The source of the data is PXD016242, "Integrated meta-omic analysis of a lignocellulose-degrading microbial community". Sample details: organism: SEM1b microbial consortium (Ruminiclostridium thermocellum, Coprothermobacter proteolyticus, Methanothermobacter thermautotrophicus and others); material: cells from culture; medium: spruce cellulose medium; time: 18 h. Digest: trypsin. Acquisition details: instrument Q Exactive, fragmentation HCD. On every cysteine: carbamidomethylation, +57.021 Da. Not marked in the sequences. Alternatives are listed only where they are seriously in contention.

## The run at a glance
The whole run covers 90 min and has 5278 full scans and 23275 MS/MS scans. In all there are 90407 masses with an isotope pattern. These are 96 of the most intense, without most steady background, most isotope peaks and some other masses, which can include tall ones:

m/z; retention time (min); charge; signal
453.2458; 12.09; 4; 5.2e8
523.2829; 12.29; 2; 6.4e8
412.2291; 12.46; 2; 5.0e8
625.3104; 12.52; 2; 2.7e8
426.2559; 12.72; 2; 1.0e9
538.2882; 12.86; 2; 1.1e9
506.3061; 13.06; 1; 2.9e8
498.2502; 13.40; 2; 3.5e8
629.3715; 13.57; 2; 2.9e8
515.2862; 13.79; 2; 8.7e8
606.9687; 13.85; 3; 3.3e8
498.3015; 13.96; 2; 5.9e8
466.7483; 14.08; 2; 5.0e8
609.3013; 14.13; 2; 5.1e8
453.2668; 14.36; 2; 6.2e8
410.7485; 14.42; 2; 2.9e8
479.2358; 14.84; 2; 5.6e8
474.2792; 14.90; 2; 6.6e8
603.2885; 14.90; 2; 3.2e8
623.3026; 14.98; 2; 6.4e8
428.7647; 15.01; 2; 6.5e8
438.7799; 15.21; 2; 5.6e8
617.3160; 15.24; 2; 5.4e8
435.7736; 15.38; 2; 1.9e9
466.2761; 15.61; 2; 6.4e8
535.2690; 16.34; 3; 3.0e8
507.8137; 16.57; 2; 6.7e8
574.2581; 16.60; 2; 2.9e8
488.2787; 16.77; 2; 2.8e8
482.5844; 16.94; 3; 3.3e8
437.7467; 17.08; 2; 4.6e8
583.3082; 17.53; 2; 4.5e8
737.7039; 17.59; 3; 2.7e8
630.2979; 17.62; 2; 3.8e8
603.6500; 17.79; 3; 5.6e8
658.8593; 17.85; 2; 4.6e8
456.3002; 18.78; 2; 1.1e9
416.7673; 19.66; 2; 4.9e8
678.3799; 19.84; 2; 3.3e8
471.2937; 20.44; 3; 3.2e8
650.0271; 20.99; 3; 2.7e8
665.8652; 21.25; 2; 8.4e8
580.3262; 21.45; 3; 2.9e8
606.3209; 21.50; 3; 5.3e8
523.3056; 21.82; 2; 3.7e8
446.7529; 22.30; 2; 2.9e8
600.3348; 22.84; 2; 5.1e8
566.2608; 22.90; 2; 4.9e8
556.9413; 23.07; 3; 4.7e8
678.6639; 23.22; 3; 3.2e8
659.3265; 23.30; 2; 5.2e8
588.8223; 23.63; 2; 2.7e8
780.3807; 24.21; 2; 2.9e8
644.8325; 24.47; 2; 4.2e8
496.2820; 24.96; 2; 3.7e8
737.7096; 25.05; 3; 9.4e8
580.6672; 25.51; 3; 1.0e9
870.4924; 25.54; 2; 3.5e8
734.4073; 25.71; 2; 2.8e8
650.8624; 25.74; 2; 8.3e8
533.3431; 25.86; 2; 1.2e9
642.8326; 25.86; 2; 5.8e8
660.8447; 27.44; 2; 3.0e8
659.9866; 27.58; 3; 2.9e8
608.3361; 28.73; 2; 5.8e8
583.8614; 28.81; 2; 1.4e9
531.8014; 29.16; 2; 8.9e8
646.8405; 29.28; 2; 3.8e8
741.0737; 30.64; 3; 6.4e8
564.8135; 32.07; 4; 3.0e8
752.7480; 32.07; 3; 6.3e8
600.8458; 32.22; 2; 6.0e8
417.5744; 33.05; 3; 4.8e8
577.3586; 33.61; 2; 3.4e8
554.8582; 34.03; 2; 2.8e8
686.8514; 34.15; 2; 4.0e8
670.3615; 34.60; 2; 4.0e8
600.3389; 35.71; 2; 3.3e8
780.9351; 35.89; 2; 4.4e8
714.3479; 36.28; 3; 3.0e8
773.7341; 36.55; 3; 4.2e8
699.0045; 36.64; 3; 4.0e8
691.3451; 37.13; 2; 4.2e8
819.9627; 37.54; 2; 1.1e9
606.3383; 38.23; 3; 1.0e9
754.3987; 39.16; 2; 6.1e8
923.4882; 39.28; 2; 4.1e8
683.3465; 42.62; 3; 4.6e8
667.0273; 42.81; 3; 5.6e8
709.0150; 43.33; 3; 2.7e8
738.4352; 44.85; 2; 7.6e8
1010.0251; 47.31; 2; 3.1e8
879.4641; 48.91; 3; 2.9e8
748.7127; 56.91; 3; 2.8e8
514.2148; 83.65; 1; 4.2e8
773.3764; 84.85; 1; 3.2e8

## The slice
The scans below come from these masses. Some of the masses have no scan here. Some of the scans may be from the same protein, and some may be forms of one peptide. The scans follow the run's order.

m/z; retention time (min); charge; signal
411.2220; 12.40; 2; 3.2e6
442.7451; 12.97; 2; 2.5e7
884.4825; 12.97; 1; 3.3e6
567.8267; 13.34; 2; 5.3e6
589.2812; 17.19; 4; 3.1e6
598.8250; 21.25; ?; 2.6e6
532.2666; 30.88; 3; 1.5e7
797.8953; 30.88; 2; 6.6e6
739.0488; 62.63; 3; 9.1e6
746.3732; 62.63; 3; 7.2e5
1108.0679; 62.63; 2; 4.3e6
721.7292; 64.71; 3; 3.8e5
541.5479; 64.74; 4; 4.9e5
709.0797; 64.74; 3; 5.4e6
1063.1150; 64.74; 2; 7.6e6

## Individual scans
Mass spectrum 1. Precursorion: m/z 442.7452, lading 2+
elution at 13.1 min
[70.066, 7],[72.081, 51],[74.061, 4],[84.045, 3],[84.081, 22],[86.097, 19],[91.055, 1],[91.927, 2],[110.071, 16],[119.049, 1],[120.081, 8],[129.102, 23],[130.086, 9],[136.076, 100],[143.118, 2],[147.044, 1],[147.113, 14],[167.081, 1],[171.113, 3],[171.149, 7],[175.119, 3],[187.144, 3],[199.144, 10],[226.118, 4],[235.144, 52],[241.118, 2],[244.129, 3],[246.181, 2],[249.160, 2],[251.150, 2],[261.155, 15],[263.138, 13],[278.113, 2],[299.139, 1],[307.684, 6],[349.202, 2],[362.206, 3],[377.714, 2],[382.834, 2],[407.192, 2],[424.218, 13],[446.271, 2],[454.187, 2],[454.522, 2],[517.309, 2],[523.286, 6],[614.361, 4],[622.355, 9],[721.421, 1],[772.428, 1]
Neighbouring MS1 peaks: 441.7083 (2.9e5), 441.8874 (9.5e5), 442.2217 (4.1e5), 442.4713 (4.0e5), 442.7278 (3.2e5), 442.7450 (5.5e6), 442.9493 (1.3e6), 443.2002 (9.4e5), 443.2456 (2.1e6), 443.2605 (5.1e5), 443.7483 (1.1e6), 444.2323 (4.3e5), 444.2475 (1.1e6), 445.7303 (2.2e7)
Identified fragments: y1 +K at 147.113 | y2 +N at 261.155 | y3 +Y at 424.218 | y4 +V at 523.286 | y5 +V at 622.355 | y6 +V at 721.421 | b2 +YV at 263.138 | b3 +V at 362.206 | y1-H2O at 129.102 | y1-NH3 at 130.086 | y2-NH3 at 244.129 | y3-NH3 at 407.192 | a2 at 235.144 | internal VV-CO at 171.149 | internal VV at 199.144 | internal YN at 278.113 | Imm-V at 72.081 | Imm-K-NH3 at 84.081 | Imm-Y at 136.076
Best hit: YVVVYNK (prob. 0.99)
From: Small GTP-binding protein (Cthe_0042, A3DBF4, Acetivibrio thermocellus)

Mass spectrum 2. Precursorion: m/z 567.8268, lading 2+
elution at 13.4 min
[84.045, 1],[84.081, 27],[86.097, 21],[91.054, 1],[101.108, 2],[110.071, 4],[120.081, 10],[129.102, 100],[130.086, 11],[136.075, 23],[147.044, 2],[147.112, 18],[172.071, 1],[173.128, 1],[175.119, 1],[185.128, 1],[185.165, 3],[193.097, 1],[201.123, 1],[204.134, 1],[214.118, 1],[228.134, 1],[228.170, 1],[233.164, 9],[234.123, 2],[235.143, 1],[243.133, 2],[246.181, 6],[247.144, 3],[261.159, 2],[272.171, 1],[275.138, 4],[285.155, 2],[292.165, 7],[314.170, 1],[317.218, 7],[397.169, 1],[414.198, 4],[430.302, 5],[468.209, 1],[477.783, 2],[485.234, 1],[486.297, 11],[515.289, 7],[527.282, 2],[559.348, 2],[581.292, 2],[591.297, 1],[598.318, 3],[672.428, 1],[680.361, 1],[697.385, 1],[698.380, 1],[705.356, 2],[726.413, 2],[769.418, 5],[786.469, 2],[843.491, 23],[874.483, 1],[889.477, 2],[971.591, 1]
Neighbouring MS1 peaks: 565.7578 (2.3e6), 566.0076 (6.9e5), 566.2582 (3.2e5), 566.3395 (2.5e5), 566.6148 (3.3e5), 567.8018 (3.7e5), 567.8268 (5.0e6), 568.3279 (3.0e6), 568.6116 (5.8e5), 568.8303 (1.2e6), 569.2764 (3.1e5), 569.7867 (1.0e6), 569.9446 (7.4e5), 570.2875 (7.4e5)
Identified fragments: y1 +K at 147.112 | y2 +V at 246.181 | y3 +A at 317.218 | y4 +I at 430.302 | y5 +E at 559.348 | y6 +L at 672.428 | y7 +N at 786.469 | y8 +G at 843.491 | y9 +K at 971.591 | y9^2 at 486.297 | b2 +YK at 292.165 | b6 at 705.356 | b8 +IA at 889.477 | y1-H2O at 129.102 | y1-NH3 at 130.086 | y2-H2O at 228.170 | y9-NH3^2 at 477.783 | b2-NH3 at 275.138 | internal GN at 172.071 | internal IA at 185.128 | internal NL at 228.134 | internal LE at 243.133 | internal GNL at 285.155 | internal EIA at 314.170 | internal GNLE at 414.198 | Imm-E-H2O at 84.045 | Imm-K-NH3 at 84.081 | Imm-L/I at 86.097 | Imm-K at 101.108 | Imm-Y at 136.075
Best hit: YKGNLEIAVK (prob. 0.99)
From: Small GTP-binding protein (Cthe_0042, A3DBF4, Acetivibrio thermocellus)

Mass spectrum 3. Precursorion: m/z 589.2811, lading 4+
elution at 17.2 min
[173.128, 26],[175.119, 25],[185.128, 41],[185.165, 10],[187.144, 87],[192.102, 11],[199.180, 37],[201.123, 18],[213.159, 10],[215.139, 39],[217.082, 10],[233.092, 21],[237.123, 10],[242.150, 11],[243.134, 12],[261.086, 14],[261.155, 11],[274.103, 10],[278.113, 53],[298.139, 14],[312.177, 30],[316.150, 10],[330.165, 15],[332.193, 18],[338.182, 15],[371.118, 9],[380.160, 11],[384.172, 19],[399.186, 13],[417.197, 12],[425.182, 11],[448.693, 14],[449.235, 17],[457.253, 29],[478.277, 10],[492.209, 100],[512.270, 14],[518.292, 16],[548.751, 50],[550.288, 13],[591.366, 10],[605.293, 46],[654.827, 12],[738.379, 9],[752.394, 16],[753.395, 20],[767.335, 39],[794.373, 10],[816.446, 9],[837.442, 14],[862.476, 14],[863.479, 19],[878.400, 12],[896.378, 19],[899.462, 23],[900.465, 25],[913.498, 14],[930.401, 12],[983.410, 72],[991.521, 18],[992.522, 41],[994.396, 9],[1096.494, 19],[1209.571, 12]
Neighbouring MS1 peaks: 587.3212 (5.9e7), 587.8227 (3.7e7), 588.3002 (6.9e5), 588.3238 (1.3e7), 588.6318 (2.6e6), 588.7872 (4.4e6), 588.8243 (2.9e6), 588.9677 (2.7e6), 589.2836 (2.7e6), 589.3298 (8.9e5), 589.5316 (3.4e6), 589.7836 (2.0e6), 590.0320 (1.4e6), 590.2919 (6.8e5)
Identified fragments: y1 +R at 175.119 | y2 +H at 312.177 | y3 +H at 449.235 | y4 +T at 550.288 | y6 +GC at 767.335 | y6^2 at 384.172 | y7 +E at 896.378 | y7^2 at 448.693 | y8 +S at 983.410 | y8^2 at 492.209 | y9 +I at 1096.494 | y9^2 at 548.751 | y10 +L at 1209.571 | y10^2 at 605.293 | y11^2 +V at 654.827 | b2 +TL at 215.139 | b3 +D at 330.165 | b4 +S at 417.197 | b4-H2O at 399.186 | b5-H2O at 512.270 | a2 at 187.144 | internal SL-CO at 173.128 | internal VL-CO at 185.165 | internal SL at 201.123 | internal VL at 213.159 | internal DT at 217.082 | internal LQ at 242.150 | internal GDT at 274.103 | internal LDS-H2O at 298.139 | internal LDS at 316.150
Best hit: TLDSLQDGDTVLISEGCTHHR (prob. 0.99)
From: Small GTP-binding protein (Cthe_0042, A3DBF4, Acetivibrio thermocellus)

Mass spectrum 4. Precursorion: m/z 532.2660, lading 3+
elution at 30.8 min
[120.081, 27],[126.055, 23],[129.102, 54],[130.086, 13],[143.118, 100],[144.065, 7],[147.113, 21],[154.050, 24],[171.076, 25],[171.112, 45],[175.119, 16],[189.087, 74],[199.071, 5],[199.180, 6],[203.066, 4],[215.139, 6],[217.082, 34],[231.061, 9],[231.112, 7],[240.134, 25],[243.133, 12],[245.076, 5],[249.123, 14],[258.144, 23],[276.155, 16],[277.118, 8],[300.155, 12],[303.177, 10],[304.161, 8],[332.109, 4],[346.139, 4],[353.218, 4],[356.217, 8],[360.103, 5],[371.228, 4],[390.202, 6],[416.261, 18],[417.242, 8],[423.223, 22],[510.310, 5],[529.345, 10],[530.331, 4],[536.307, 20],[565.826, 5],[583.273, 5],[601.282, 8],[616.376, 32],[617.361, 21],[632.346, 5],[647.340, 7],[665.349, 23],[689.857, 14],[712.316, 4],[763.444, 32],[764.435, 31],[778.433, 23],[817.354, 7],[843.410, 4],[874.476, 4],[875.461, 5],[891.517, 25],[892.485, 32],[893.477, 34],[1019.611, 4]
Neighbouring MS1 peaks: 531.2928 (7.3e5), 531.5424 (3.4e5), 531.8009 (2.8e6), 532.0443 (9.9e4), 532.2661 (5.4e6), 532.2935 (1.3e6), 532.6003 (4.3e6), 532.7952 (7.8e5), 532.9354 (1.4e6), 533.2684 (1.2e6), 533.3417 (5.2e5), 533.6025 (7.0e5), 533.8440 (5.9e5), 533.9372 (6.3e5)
Identified fragments: y1 +K at 147.113 | y2 +E at 276.155 | y3 +F at 423.223 | y4 +L at 536.307 | y5 +E at 665.349 | y6 +I at 778.433 | y7 +L at 891.517 | y8 +K at 1019.611 | y8^2 at 510.310 | y10^2 +DE at 632.346 | y11^2 +D at 689.857 | b2 +SE at 217.082 | b3 +D at 332.109 | b7 at 817.354 | y1-H2O at 129.102 | y1-NH3 at 130.086 | y2-H2O at 258.144 | y5-H2O at 647.340 | y9-H2O^2 at 565.826 | b2-H2O at 199.071 | a2 at 189.087 | internal EKL-H2O at 353.218 | internal LIE at 356.217 | internal EDD at 360.103 | internal EKL at 371.228 | internal ELF at 390.202 | Imm-F at 120.081
Best hit: SEDDEKLIELFEK (prob. 0.99)
From: Small GTP-binding protein (Cthe_0042, A3DBF4, Acetivibrio thermocellus)
Likely interfering peptide: GIEFSLLQR (2+), giving b2 at 171.112 | y1 at 175.119 | b3 at 300.155 | y2 at 303.177 | y3 at 416.261 | y4 at 529.345 | y5 at 616.376 | y6 at 763.444 | y7 at 892.485

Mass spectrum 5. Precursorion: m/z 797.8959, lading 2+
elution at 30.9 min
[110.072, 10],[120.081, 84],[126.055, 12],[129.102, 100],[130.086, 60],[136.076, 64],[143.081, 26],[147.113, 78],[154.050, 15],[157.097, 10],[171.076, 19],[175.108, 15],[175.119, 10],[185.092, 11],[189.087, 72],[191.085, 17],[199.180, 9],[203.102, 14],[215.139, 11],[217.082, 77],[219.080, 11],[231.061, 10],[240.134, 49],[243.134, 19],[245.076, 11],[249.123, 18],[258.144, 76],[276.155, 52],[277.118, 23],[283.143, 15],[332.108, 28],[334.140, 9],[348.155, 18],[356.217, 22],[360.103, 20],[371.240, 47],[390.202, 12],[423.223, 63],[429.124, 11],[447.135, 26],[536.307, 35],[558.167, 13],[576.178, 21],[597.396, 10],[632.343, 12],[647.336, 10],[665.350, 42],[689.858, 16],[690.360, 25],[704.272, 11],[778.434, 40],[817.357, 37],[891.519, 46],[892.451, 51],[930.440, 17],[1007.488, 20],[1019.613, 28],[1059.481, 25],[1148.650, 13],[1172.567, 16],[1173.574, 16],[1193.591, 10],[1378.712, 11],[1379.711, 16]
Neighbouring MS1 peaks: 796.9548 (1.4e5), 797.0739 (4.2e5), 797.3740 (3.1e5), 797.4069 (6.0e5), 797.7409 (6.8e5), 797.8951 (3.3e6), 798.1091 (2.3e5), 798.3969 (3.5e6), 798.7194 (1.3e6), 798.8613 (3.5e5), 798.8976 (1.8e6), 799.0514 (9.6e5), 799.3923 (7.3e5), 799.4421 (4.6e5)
Same neutral mass as scan 4, at another charge and at about the same time. Recurring here: that scan's y3, y4, y5, y6, y7, y8, y10^2 and y11^2.
Identified fragments: y1 +K at 147.113 | y2 +E at 276.155 | y3 +F at 423.223 | y4 +L at 536.307 | y5 +E at 665.350 | y6 +I at 778.434 | y7 +L at 891.519 | y8 +K at 1019.613 | y9 +E at 1148.650 | y10^2 +D at 632.343 | y11 +D at 1378.712 | y11^2 at 689.858 | b2 +SE at 217.082 | b3 +D at 332.108 | b4 +D at 447.135 | b5 +E at 576.178 | b6 +K at 704.272 | b7 +L at 817.357 | b8 +I at 930.440 | b9 +E at 1059.481 | b10 +L at 1172.567 | y1-H2O at 129.102 | y1-NH3 at 130.086 | y2-H2O at 258.144 | y5-H2O at 647.336 | b4-H2O at 429.124 | b5-H2O at 558.167 | a2 at 189.087 | internal IE-CO at 215.139 | internal DD at 231.061 | internal IE at 243.134 | internal ED at 245.076 | internal FE-CO at 249.123 | internal FE at 277.118 | internal LIE at 356.217 | internal EDD at 360.103 | internal ELF at 390.202 | Imm-F at 120.081 | y11^2 iso1 at 690.360 | b10 iso1 at 1173.574 | y11 iso1 at 1379.711
Best hit: SEDDEKLIELFEK (prob. 0.99)
From: Small GTP-binding protein (Cthe_0042, A3DBF4, Acetivibrio thermocellus)

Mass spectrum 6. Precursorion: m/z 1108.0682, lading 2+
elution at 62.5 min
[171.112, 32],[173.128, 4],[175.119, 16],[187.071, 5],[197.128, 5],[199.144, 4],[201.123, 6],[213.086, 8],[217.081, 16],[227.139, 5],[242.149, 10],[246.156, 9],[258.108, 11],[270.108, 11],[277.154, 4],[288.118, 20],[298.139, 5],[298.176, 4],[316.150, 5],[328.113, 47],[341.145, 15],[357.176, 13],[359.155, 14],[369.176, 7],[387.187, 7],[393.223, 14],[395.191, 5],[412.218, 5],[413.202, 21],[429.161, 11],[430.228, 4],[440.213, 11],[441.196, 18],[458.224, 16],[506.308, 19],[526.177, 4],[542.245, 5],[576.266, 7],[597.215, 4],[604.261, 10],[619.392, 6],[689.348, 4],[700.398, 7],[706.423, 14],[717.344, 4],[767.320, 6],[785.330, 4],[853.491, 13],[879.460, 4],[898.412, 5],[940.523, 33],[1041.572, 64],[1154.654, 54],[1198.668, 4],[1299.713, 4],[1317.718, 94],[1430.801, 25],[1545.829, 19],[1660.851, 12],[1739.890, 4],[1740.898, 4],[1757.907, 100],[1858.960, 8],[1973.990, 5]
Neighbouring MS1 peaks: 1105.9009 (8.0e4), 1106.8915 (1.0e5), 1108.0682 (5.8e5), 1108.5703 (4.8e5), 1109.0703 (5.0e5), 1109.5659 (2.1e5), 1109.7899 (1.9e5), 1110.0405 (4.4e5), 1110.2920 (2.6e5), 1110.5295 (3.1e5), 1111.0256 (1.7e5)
Identified fragments: y1 +R at 175.119 | y2 +A at 246.156 | y3 +F at 393.223 | y4 +L at 506.308 | y5 +I at 619.392 | y6 +S at 706.423 | y7 +F at 853.491 | y8 +S at 940.523 | y9 +T at 1041.572 | y10 +L at 1154.654 | y11 +Y at 1317.718 | y12 +I at 1430.801 | y13 +D at 1545.829 | y14 +D at 1660.851 | y15 +P at 1757.907 | y15^2 at 879.460 | y16 +T at 1858.960 | y17 +D at 1973.990 | b2 +VA at 171.112 | b3 +A at 242.149 | b4 +D at 357.176 | b5 +T at 458.224 | b8 +PDD at 785.330 | b9 +I at 898.412 | y11-H2O at 1299.713 | y15-H2O at 1739.890 | b5-H2O at 440.213 | b8-H2O at 767.320 | a5 at 430.228 | internal SI-CO at 173.128 | internal AD at 187.071 | internal SI at 201.123 | internal PD at 213.086 | internal DT at 217.081 | internal AAD at 258.108 | internal ADT-H2O at 270.108 | internal IY at 277.154 | internal ADT at 288.118 | internal PDD at 328.113 | internal AADT at 359.155 | internal DTPD at 429.161 | internal PDDI at 441.196 | internal PDDIY at 604.261 | internal PDDIYL at 717.344 | y15-H2O iso1 at 1740.898
Best hit: VAADTPDDIYLTSFSILFAR (prob. 0.99)
From: Small GTP-binding protein (Cthe_0042, A3DBF4, Acetivibrio thermocellus)

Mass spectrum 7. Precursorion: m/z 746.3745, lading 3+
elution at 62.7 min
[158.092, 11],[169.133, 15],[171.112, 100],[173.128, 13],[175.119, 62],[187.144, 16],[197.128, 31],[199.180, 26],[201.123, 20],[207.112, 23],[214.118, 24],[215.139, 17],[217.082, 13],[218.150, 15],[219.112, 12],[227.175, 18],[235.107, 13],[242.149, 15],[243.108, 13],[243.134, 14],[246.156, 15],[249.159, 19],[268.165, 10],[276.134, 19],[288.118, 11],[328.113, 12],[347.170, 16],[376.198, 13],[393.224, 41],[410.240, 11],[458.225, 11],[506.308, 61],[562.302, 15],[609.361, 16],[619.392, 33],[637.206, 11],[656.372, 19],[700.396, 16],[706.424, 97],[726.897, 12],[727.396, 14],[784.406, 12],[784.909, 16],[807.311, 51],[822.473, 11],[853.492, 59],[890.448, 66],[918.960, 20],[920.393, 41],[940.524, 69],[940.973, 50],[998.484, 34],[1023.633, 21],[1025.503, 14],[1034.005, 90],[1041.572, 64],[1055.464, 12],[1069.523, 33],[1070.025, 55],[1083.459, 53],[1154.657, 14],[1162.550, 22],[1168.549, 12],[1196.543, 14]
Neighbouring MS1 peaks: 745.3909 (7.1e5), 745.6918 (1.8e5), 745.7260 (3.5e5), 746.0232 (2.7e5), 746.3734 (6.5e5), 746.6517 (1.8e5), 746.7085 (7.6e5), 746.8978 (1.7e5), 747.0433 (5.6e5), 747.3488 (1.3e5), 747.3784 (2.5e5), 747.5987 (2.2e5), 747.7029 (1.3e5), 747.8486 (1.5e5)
Relative to scan 6, this peptide measures about 21.98 Da heavier. Recurring here: that scan's y3, y4, y5, y6, y7, y8, y9 and y10. Shifted by that mass, divided by the ion's charge: scan 6's b8 to 807.311, b9 to 920.393, y15^2 to 890.448.
Identified fragments: y1 +R at 175.119 | y2 +A at 246.156 | y3 +F at 393.224 | y4 +L at 506.308 | y5 +I at 619.392 | y6 +S at 706.424 | y7 +F at 853.492 | y8 +S at 940.524 | y9 +T at 1041.572 | y10 +L at 1154.657 | y13^2 +D(na)IY at 784.406 | y15^2 +PD at 890.448 | y16^2 +T at 940.973 | y17^2 +D at 998.484 | y18^2 +A at 1034.005 | y19^2 +A at 1069.523 | b2 +VA at 171.112 | b3 +A at 242.149 | b5 +DT at 458.225 | b8 +PDD(na) at 807.311 | b9 +I at 920.393 | b10 +Y at 1083.459 | b11 +L at 1196.543 | y1-NH3 at 158.092 | y3-NH3 at 376.198 | a10 at 1055.464 | a11 at 1168.549 | internal SI-CO at 173.128 | internal LT-CO at 187.144 | internal LT-H2O at 197.128 | internal IL-CO at 199.180 | internal SI at 201.123 | internal SF-CO at 207.112 | internal LT at 215.139 | internal DT at 217.082 | internal FA at 219.112 | internal IL at 227.175 | internal SF at 235.107 | internal ADT at 288.118 | y13^2 iso1 at 784.909 | y19^2 iso1 at 1070.025
Best hit: VAADTPDDIYLTSFSILFAR with a sodium ion in place of a proton (+21.982 Da); the site is not settled (prob. 0.90)
From: Small GTP-binding protein (Cthe_0042, A3DBF4, Acetivibrio thermocellus)

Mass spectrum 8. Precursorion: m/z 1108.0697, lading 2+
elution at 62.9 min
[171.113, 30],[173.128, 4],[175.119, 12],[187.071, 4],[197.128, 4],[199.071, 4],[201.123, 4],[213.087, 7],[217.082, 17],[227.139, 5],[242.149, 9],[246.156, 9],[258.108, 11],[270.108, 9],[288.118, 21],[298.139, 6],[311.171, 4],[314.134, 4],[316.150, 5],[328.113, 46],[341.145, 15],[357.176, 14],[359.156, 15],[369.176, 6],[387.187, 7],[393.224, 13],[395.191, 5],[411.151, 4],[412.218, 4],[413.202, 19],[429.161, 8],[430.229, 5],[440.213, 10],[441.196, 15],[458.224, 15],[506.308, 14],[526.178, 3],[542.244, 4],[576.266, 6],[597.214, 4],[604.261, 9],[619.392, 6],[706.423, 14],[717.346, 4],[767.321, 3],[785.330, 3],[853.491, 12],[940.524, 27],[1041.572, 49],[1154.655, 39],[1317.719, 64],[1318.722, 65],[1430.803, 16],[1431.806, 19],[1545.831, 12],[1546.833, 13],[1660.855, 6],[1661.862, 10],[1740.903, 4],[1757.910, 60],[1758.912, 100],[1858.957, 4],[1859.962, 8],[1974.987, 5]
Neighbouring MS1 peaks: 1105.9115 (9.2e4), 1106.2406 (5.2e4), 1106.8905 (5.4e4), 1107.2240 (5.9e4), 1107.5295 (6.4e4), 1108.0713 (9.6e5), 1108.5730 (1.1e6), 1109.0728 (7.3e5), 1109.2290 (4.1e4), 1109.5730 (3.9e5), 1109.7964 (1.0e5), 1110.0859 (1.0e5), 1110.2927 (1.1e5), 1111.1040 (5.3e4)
The same precursor as scan 6 and at about the same time. Shared peaks include that scan's y9, y10, y11, y12, y13, y14, y15 and y16.
Identified fragments: y1 +R at 175.119 | y2 +A at 246.156 | y3 +F at 393.224 | y4 +L at 506.308 | y5 +I at 619.392 | y6 +S at 706.423 | y7 +F at 853.491 | y8 +S at 940.524 | y9 +T at 1041.572 | y10 +L at 1154.655 | y11 +Y at 1317.719 | y12 +I at 1430.803 | y13 +D at 1545.831 | y14 +D at 1660.855 | y15 +P at 1757.910 | y16 +T at 1858.957 | b2 +VA at 171.113 | b3 +A at 242.149 | b4 +D at 357.176 | b5 +T at 458.224 | b8 +PDD at 785.330 | b5-H2O at 440.213 | b8-H2O at 767.321 | a5 at 430.229 | internal SI-CO at 173.128 | internal AD at 187.071 | internal DT-H2O at 199.071 | internal SI at 201.123 | internal PD at 213.087 | internal DT at 217.082 | internal AAD at 258.108 | internal ADT-H2O at 270.108 | internal ADT at 288.118 | internal DTP at 314.134 | internal PDD at 328.113 | internal AADT at 359.156 | internal DTPD at 429.161 | internal PDDI at 441.196 | internal PDDIY at 604.261 | internal PDDIYL at 717.346 | y11 iso1 at 1318.722 | y12 iso1 at 1431.806 | y13 iso1 at 1546.833 | y14 iso1 at 1661.862 | y15 iso1 at 1758.912 | y16 iso1 at 1859.962
Best hit: VAADTPDDIYLTSFSILFAR (prob. 0.99)
From: Small GTP-binding protein (Cthe_0042, A3DBF4, Acetivibrio thermocellus)

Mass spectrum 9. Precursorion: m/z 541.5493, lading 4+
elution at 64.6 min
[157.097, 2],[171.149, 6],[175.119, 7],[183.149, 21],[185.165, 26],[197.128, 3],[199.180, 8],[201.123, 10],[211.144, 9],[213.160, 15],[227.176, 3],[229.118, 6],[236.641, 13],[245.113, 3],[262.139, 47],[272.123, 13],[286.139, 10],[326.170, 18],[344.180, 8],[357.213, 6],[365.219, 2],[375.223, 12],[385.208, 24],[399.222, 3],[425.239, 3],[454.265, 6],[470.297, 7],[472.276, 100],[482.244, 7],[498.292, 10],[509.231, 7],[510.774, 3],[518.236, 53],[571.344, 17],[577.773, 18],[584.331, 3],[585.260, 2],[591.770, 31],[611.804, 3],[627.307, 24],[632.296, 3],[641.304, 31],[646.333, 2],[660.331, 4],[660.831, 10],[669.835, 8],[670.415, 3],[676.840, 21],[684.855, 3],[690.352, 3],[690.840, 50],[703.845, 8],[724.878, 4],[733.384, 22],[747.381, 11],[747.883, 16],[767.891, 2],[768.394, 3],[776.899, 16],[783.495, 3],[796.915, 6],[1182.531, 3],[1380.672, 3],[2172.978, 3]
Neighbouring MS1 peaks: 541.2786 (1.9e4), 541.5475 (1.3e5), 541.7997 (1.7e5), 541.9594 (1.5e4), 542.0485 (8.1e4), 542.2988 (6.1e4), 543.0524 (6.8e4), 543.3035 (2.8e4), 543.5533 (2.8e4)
Identified fragments: y2 +DK at 262.139 | y3 +I at 375.223 | y4 +P at 472.276 | y4^2 at 236.641 | y5 +V at 571.344 | y6 +V at 670.415 | y7 +L at 783.495 | y12^2 at 684.855 | y13^2 +P at 733.384 | y14^2 +S at 776.899 | b2 +IV at 213.160 | b4 +GD at 385.208 | b5 +L at 498.292 | b11 at 1182.531 | b13 +VV at 1380.672 | y2-NH3 at 245.113 | y3-H2O at 357.213 | y4-H2O at 454.265 | y13-NH3^2 at 724.878 | y14-H2O^2 at 767.891 | y14-NH3^2 at 768.394 | a2 at 185.165 | a5 at 470.297 | internal VG at 157.097 | internal PI-CO at 183.149 | internal VP at 197.128 | internal LI-CO at 199.180 | internal IS at 201.123 | internal PI at 211.144 | internal LI at 227.176 | internal DL at 229.118 | internal VGD at 272.123 | internal GDL at 286.139 | internal PID at 326.170 | internal GDLI at 399.222 | internal VPID at 425.239
Best hit: IVGDLISPSDFVVLVVPIDK with a potassium ion in place of a proton (+37.956 Da) (unlocalised) (prob. 0.90)
From: Small GTP-binding protein (Cthe_0042, A3DBF4, Acetivibrio thermocellus)

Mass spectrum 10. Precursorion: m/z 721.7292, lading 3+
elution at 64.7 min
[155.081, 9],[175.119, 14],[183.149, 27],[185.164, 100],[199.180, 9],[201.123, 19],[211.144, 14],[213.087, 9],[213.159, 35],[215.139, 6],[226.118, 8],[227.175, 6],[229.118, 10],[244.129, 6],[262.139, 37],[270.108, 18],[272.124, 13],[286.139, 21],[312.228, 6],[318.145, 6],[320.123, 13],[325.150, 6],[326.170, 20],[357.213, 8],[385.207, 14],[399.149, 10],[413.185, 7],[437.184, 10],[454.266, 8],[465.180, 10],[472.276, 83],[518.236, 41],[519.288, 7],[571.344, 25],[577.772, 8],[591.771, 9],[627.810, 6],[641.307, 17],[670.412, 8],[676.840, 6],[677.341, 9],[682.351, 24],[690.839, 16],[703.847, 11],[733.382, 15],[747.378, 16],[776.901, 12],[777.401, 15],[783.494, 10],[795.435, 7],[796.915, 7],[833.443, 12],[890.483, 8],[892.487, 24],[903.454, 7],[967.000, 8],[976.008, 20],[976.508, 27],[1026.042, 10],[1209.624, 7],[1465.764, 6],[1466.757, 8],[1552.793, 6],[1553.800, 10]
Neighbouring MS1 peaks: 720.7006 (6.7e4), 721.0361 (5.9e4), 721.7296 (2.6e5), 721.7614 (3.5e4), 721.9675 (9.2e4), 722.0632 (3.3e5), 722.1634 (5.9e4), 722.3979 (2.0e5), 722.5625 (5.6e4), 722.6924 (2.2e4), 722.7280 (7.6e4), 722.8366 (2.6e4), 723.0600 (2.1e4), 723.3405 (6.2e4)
The same neutral mass as scan 9, in a different charge state and at about the same time. The peaks in common include that scan's b4, y2, y4, y5, y6, y7, y13^2 and y14^2.
Identified fragments: y2 +DK at 262.139 | y4 +PI at 472.276 | y5 +V at 571.344 | y6 +V at 670.412 | y7 +L at 783.494 | y13 at 1465.764 | y13^2 at 733.382 | y14 +S at 1552.793 | y14^2 at 776.901 | y15^2 +I at 833.443 | y18^2 +GDL at 976.008 | b2 +IV at 213.159 | b4 +GD at 385.207 | y2-H2O at 244.129 | y3-H2O at 357.213 | y4-H2O at 454.266 | y18-H2O^2 at 967.000 | a2 at 185.164 | internal PI-CO at 183.149 | internal LI-CO at 199.180 | internal IS at 201.123 | internal PI at 211.144 | internal LI at 227.175 | internal DL at 229.118 | internal VGD at 272.124 | internal GDL at 286.139 | internal VVL at 312.228 | internal PID at 326.170 | y14^2 iso1 at 777.401 | y18^2 iso1 at 976.508 | y13 iso1 at 1466.757 | y14 iso1 at 1553.800
Best hit: IVGDLISPSDFVVLVVPIDK and a potassium ion in place of a proton (+37.956 Da), position not fixed by the fragments (prob. 0.90)
From: Small GTP-binding protein (Cthe_0042, A3DBF4, Acetivibrio thermocellus)

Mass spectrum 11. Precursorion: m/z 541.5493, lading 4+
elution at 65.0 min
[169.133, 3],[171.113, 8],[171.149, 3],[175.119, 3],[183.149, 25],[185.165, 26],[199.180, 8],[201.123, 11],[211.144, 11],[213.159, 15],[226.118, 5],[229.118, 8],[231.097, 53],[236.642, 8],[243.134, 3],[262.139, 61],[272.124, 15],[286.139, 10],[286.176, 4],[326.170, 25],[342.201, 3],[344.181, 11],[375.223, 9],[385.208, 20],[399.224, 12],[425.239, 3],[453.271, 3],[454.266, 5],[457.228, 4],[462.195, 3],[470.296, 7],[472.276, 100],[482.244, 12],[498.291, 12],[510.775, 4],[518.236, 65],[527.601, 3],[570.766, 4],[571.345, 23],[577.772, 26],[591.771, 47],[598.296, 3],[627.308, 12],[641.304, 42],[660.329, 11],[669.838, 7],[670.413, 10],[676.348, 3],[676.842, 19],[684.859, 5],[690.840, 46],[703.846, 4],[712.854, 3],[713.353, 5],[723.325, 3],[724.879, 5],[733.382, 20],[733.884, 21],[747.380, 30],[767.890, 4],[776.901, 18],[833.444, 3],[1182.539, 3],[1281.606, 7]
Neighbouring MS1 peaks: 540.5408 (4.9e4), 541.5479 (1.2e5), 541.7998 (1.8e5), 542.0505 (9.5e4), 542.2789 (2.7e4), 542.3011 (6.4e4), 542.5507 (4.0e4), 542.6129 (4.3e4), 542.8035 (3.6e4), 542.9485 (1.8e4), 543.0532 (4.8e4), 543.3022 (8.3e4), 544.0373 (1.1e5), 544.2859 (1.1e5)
Same precursor as scan 9 and at about the same time. The peaks in common include scan 9's y3, y4, y4^2, y5, y6, y12^2, y13^2 and y14^2.
Identified fragments: y2 +DK at 262.139 | y3 +I at 375.223 | y4 +P at 472.276 | y4^2 at 236.642 | y5 +V at 571.345 | y5^2 at 286.176 | y6 +V at 670.413 | y12^2 at 684.859 | y13^2 +P at 733.382 | y14^2 +S at 776.901 | y15^2 +I at 833.444 | b2 +IV at 213.159 | b4 +GD at 385.208 | b5 +L at 498.291 | b11 at 1182.539 | b12 +V at 1281.606 | y4-H2O at 454.266 | y12-NH3^2 at 676.348 | y13-NH3^2 at 724.879 | y14-H2O^2 at 767.890 | a2 at 185.165 | a5 at 470.296 | internal VGD at 272.124 | internal GDL at 286.139 | internal PID at 326.170 | internal DLI at 342.201 | internal GDLI at 399.224 | internal VPID at 425.239 | y13^2 iso1 at 733.884
Best hit: IVGDLISPSDFVVLVVPIDK plus a potassium ion in place of a proton (+37.956 Da), site not determined (prob. 0.90)
From: Small GTP-binding protein (Cthe_0042, A3DBF4, Acetivibrio thermocellus)

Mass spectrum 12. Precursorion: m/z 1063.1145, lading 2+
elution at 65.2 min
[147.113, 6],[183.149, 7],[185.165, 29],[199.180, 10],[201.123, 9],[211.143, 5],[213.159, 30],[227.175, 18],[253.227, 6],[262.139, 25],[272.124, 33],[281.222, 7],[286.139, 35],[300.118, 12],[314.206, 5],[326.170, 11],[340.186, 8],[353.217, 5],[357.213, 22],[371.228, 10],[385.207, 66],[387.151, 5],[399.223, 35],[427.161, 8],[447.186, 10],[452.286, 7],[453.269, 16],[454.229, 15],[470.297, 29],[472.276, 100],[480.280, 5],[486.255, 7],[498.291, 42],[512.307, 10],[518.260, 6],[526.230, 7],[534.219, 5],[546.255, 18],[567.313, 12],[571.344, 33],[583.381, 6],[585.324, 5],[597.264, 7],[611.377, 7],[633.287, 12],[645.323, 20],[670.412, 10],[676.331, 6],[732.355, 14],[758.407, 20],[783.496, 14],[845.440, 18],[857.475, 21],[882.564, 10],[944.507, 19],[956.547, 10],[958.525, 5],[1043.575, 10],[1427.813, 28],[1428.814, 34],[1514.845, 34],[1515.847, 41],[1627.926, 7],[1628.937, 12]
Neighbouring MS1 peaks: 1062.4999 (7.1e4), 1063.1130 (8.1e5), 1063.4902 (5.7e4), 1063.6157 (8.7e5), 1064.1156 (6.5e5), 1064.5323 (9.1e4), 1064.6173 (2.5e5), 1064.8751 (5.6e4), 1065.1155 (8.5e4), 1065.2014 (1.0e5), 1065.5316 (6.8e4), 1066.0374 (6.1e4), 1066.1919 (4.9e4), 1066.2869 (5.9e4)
Against scan 10, this peptide measures about 37.95 Da lighter. Shared peaks include that scan's b2, b4, y2, y4, y5, y6 and y7. Moved by the same mass: that scan's y13 to 1427.813, y14 to 1514.845.
Identified fragments: y1 +K at 147.113 | y2 +D at 262.139 | y4 +PI at 472.276 | y5 +V at 571.344 | y6 +V at 670.412 | y7 +L at 783.496 | y8 +V at 882.564 | y13 at 1427.813 | y14 +S at 1514.845 | y15 +I at 1627.926 | b2 +IV at 213.159 | b4 +GD at 385.207 | b5 +L at 498.291 | b6 +I at 611.377 | y3-H2O at 357.213 | b5-H2O at 480.280 | a2 at 185.165 | a5 at 470.297 | a6 at 583.381 | internal PI-CO at 183.149 | internal LI-CO at 199.180 | internal IS at 201.123 | internal PI at 211.143 | internal LI at 227.175 | internal VGD at 272.124 | internal GDL at 286.139 | internal PSD at 300.118 | internal LIS at 314.206 | internal PID at 326.170 | internal SPSD at 387.151 | internal GDLI at 399.223 | internal PSDF at 447.186 | internal PSDFV at 546.255 | internal PSDFVV at 645.323 | y13 iso1 at 1428.814 | y14 iso1 at 1515.847 | y15 iso1 at 1628.937
Best hit: IVGDLISPSDFVVLVVPIDK (prob. 0.99)
From: Small GTP-binding protein (Cthe_0042, A3DBF4, Acetivibrio thermocellus)

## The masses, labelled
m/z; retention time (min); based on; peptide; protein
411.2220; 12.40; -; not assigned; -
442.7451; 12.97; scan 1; YVVVYNK; Small GTP-binding protein (A3DBF4)
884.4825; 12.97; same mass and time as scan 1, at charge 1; YVVVYNK; Small GTP-binding protein (A3DBF4)
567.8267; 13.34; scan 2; YKGNLEIAVK; Small GTP-binding protein (A3DBF4)
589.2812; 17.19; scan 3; TLDSLQDGDTVLISEGCTHHR; Small GTP-binding protein (A3DBF4)
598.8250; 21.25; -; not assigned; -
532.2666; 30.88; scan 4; SEDDEKLIELFEK; Small GTP-binding protein (A3DBF4)
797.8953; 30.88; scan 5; SEDDEKLIELFEK; Small GTP-binding protein (A3DBF4)
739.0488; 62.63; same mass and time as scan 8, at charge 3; VAADTPDDIYLTSFSILFAR; Small GTP-binding protein (A3DBF4)
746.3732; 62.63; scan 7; VAADTPDDIYLTSFSILFAR plus a sodium ion in place of a proton (+21.982 Da), site not determined; Small GTP-binding protein (A3DBF4)
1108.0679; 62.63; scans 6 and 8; VAADTPDDIYLTSFSILFAR; Small GTP-binding protein (A3DBF4)
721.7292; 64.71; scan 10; IVGDLISPSDFVVLVVPIDK and a potassium ion in place of a proton (+37.956 Da), position not fixed by the fragments; Small GTP-binding protein (A3DBF4)
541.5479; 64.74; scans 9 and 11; IVGDLISPSDFVVLVVPIDK and a potassium ion in place of a proton (+37.956 Da), position not fixed by the fragments; Small GTP-binding protein (A3DBF4)
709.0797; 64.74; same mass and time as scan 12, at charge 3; IVGDLISPSDFVVLVVPIDK; Small GTP-binding protein (A3DBF4)
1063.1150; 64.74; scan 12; IVGDLISPSDFVVLVVPIDK; Small GTP-binding protein (A3DBF4)

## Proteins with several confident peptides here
- Scans 1, 2, 3, 4, 5, 6, 7, 8, 9, 10, 11 and 12: 6 peptides of Small GTP-binding protein (Cthe_0042, A3DBF4, Acetivibrio thermocellus). These scans cover residues 105-117, 122-128, 173-192, 249-278 and 282-302 of its 400 residues.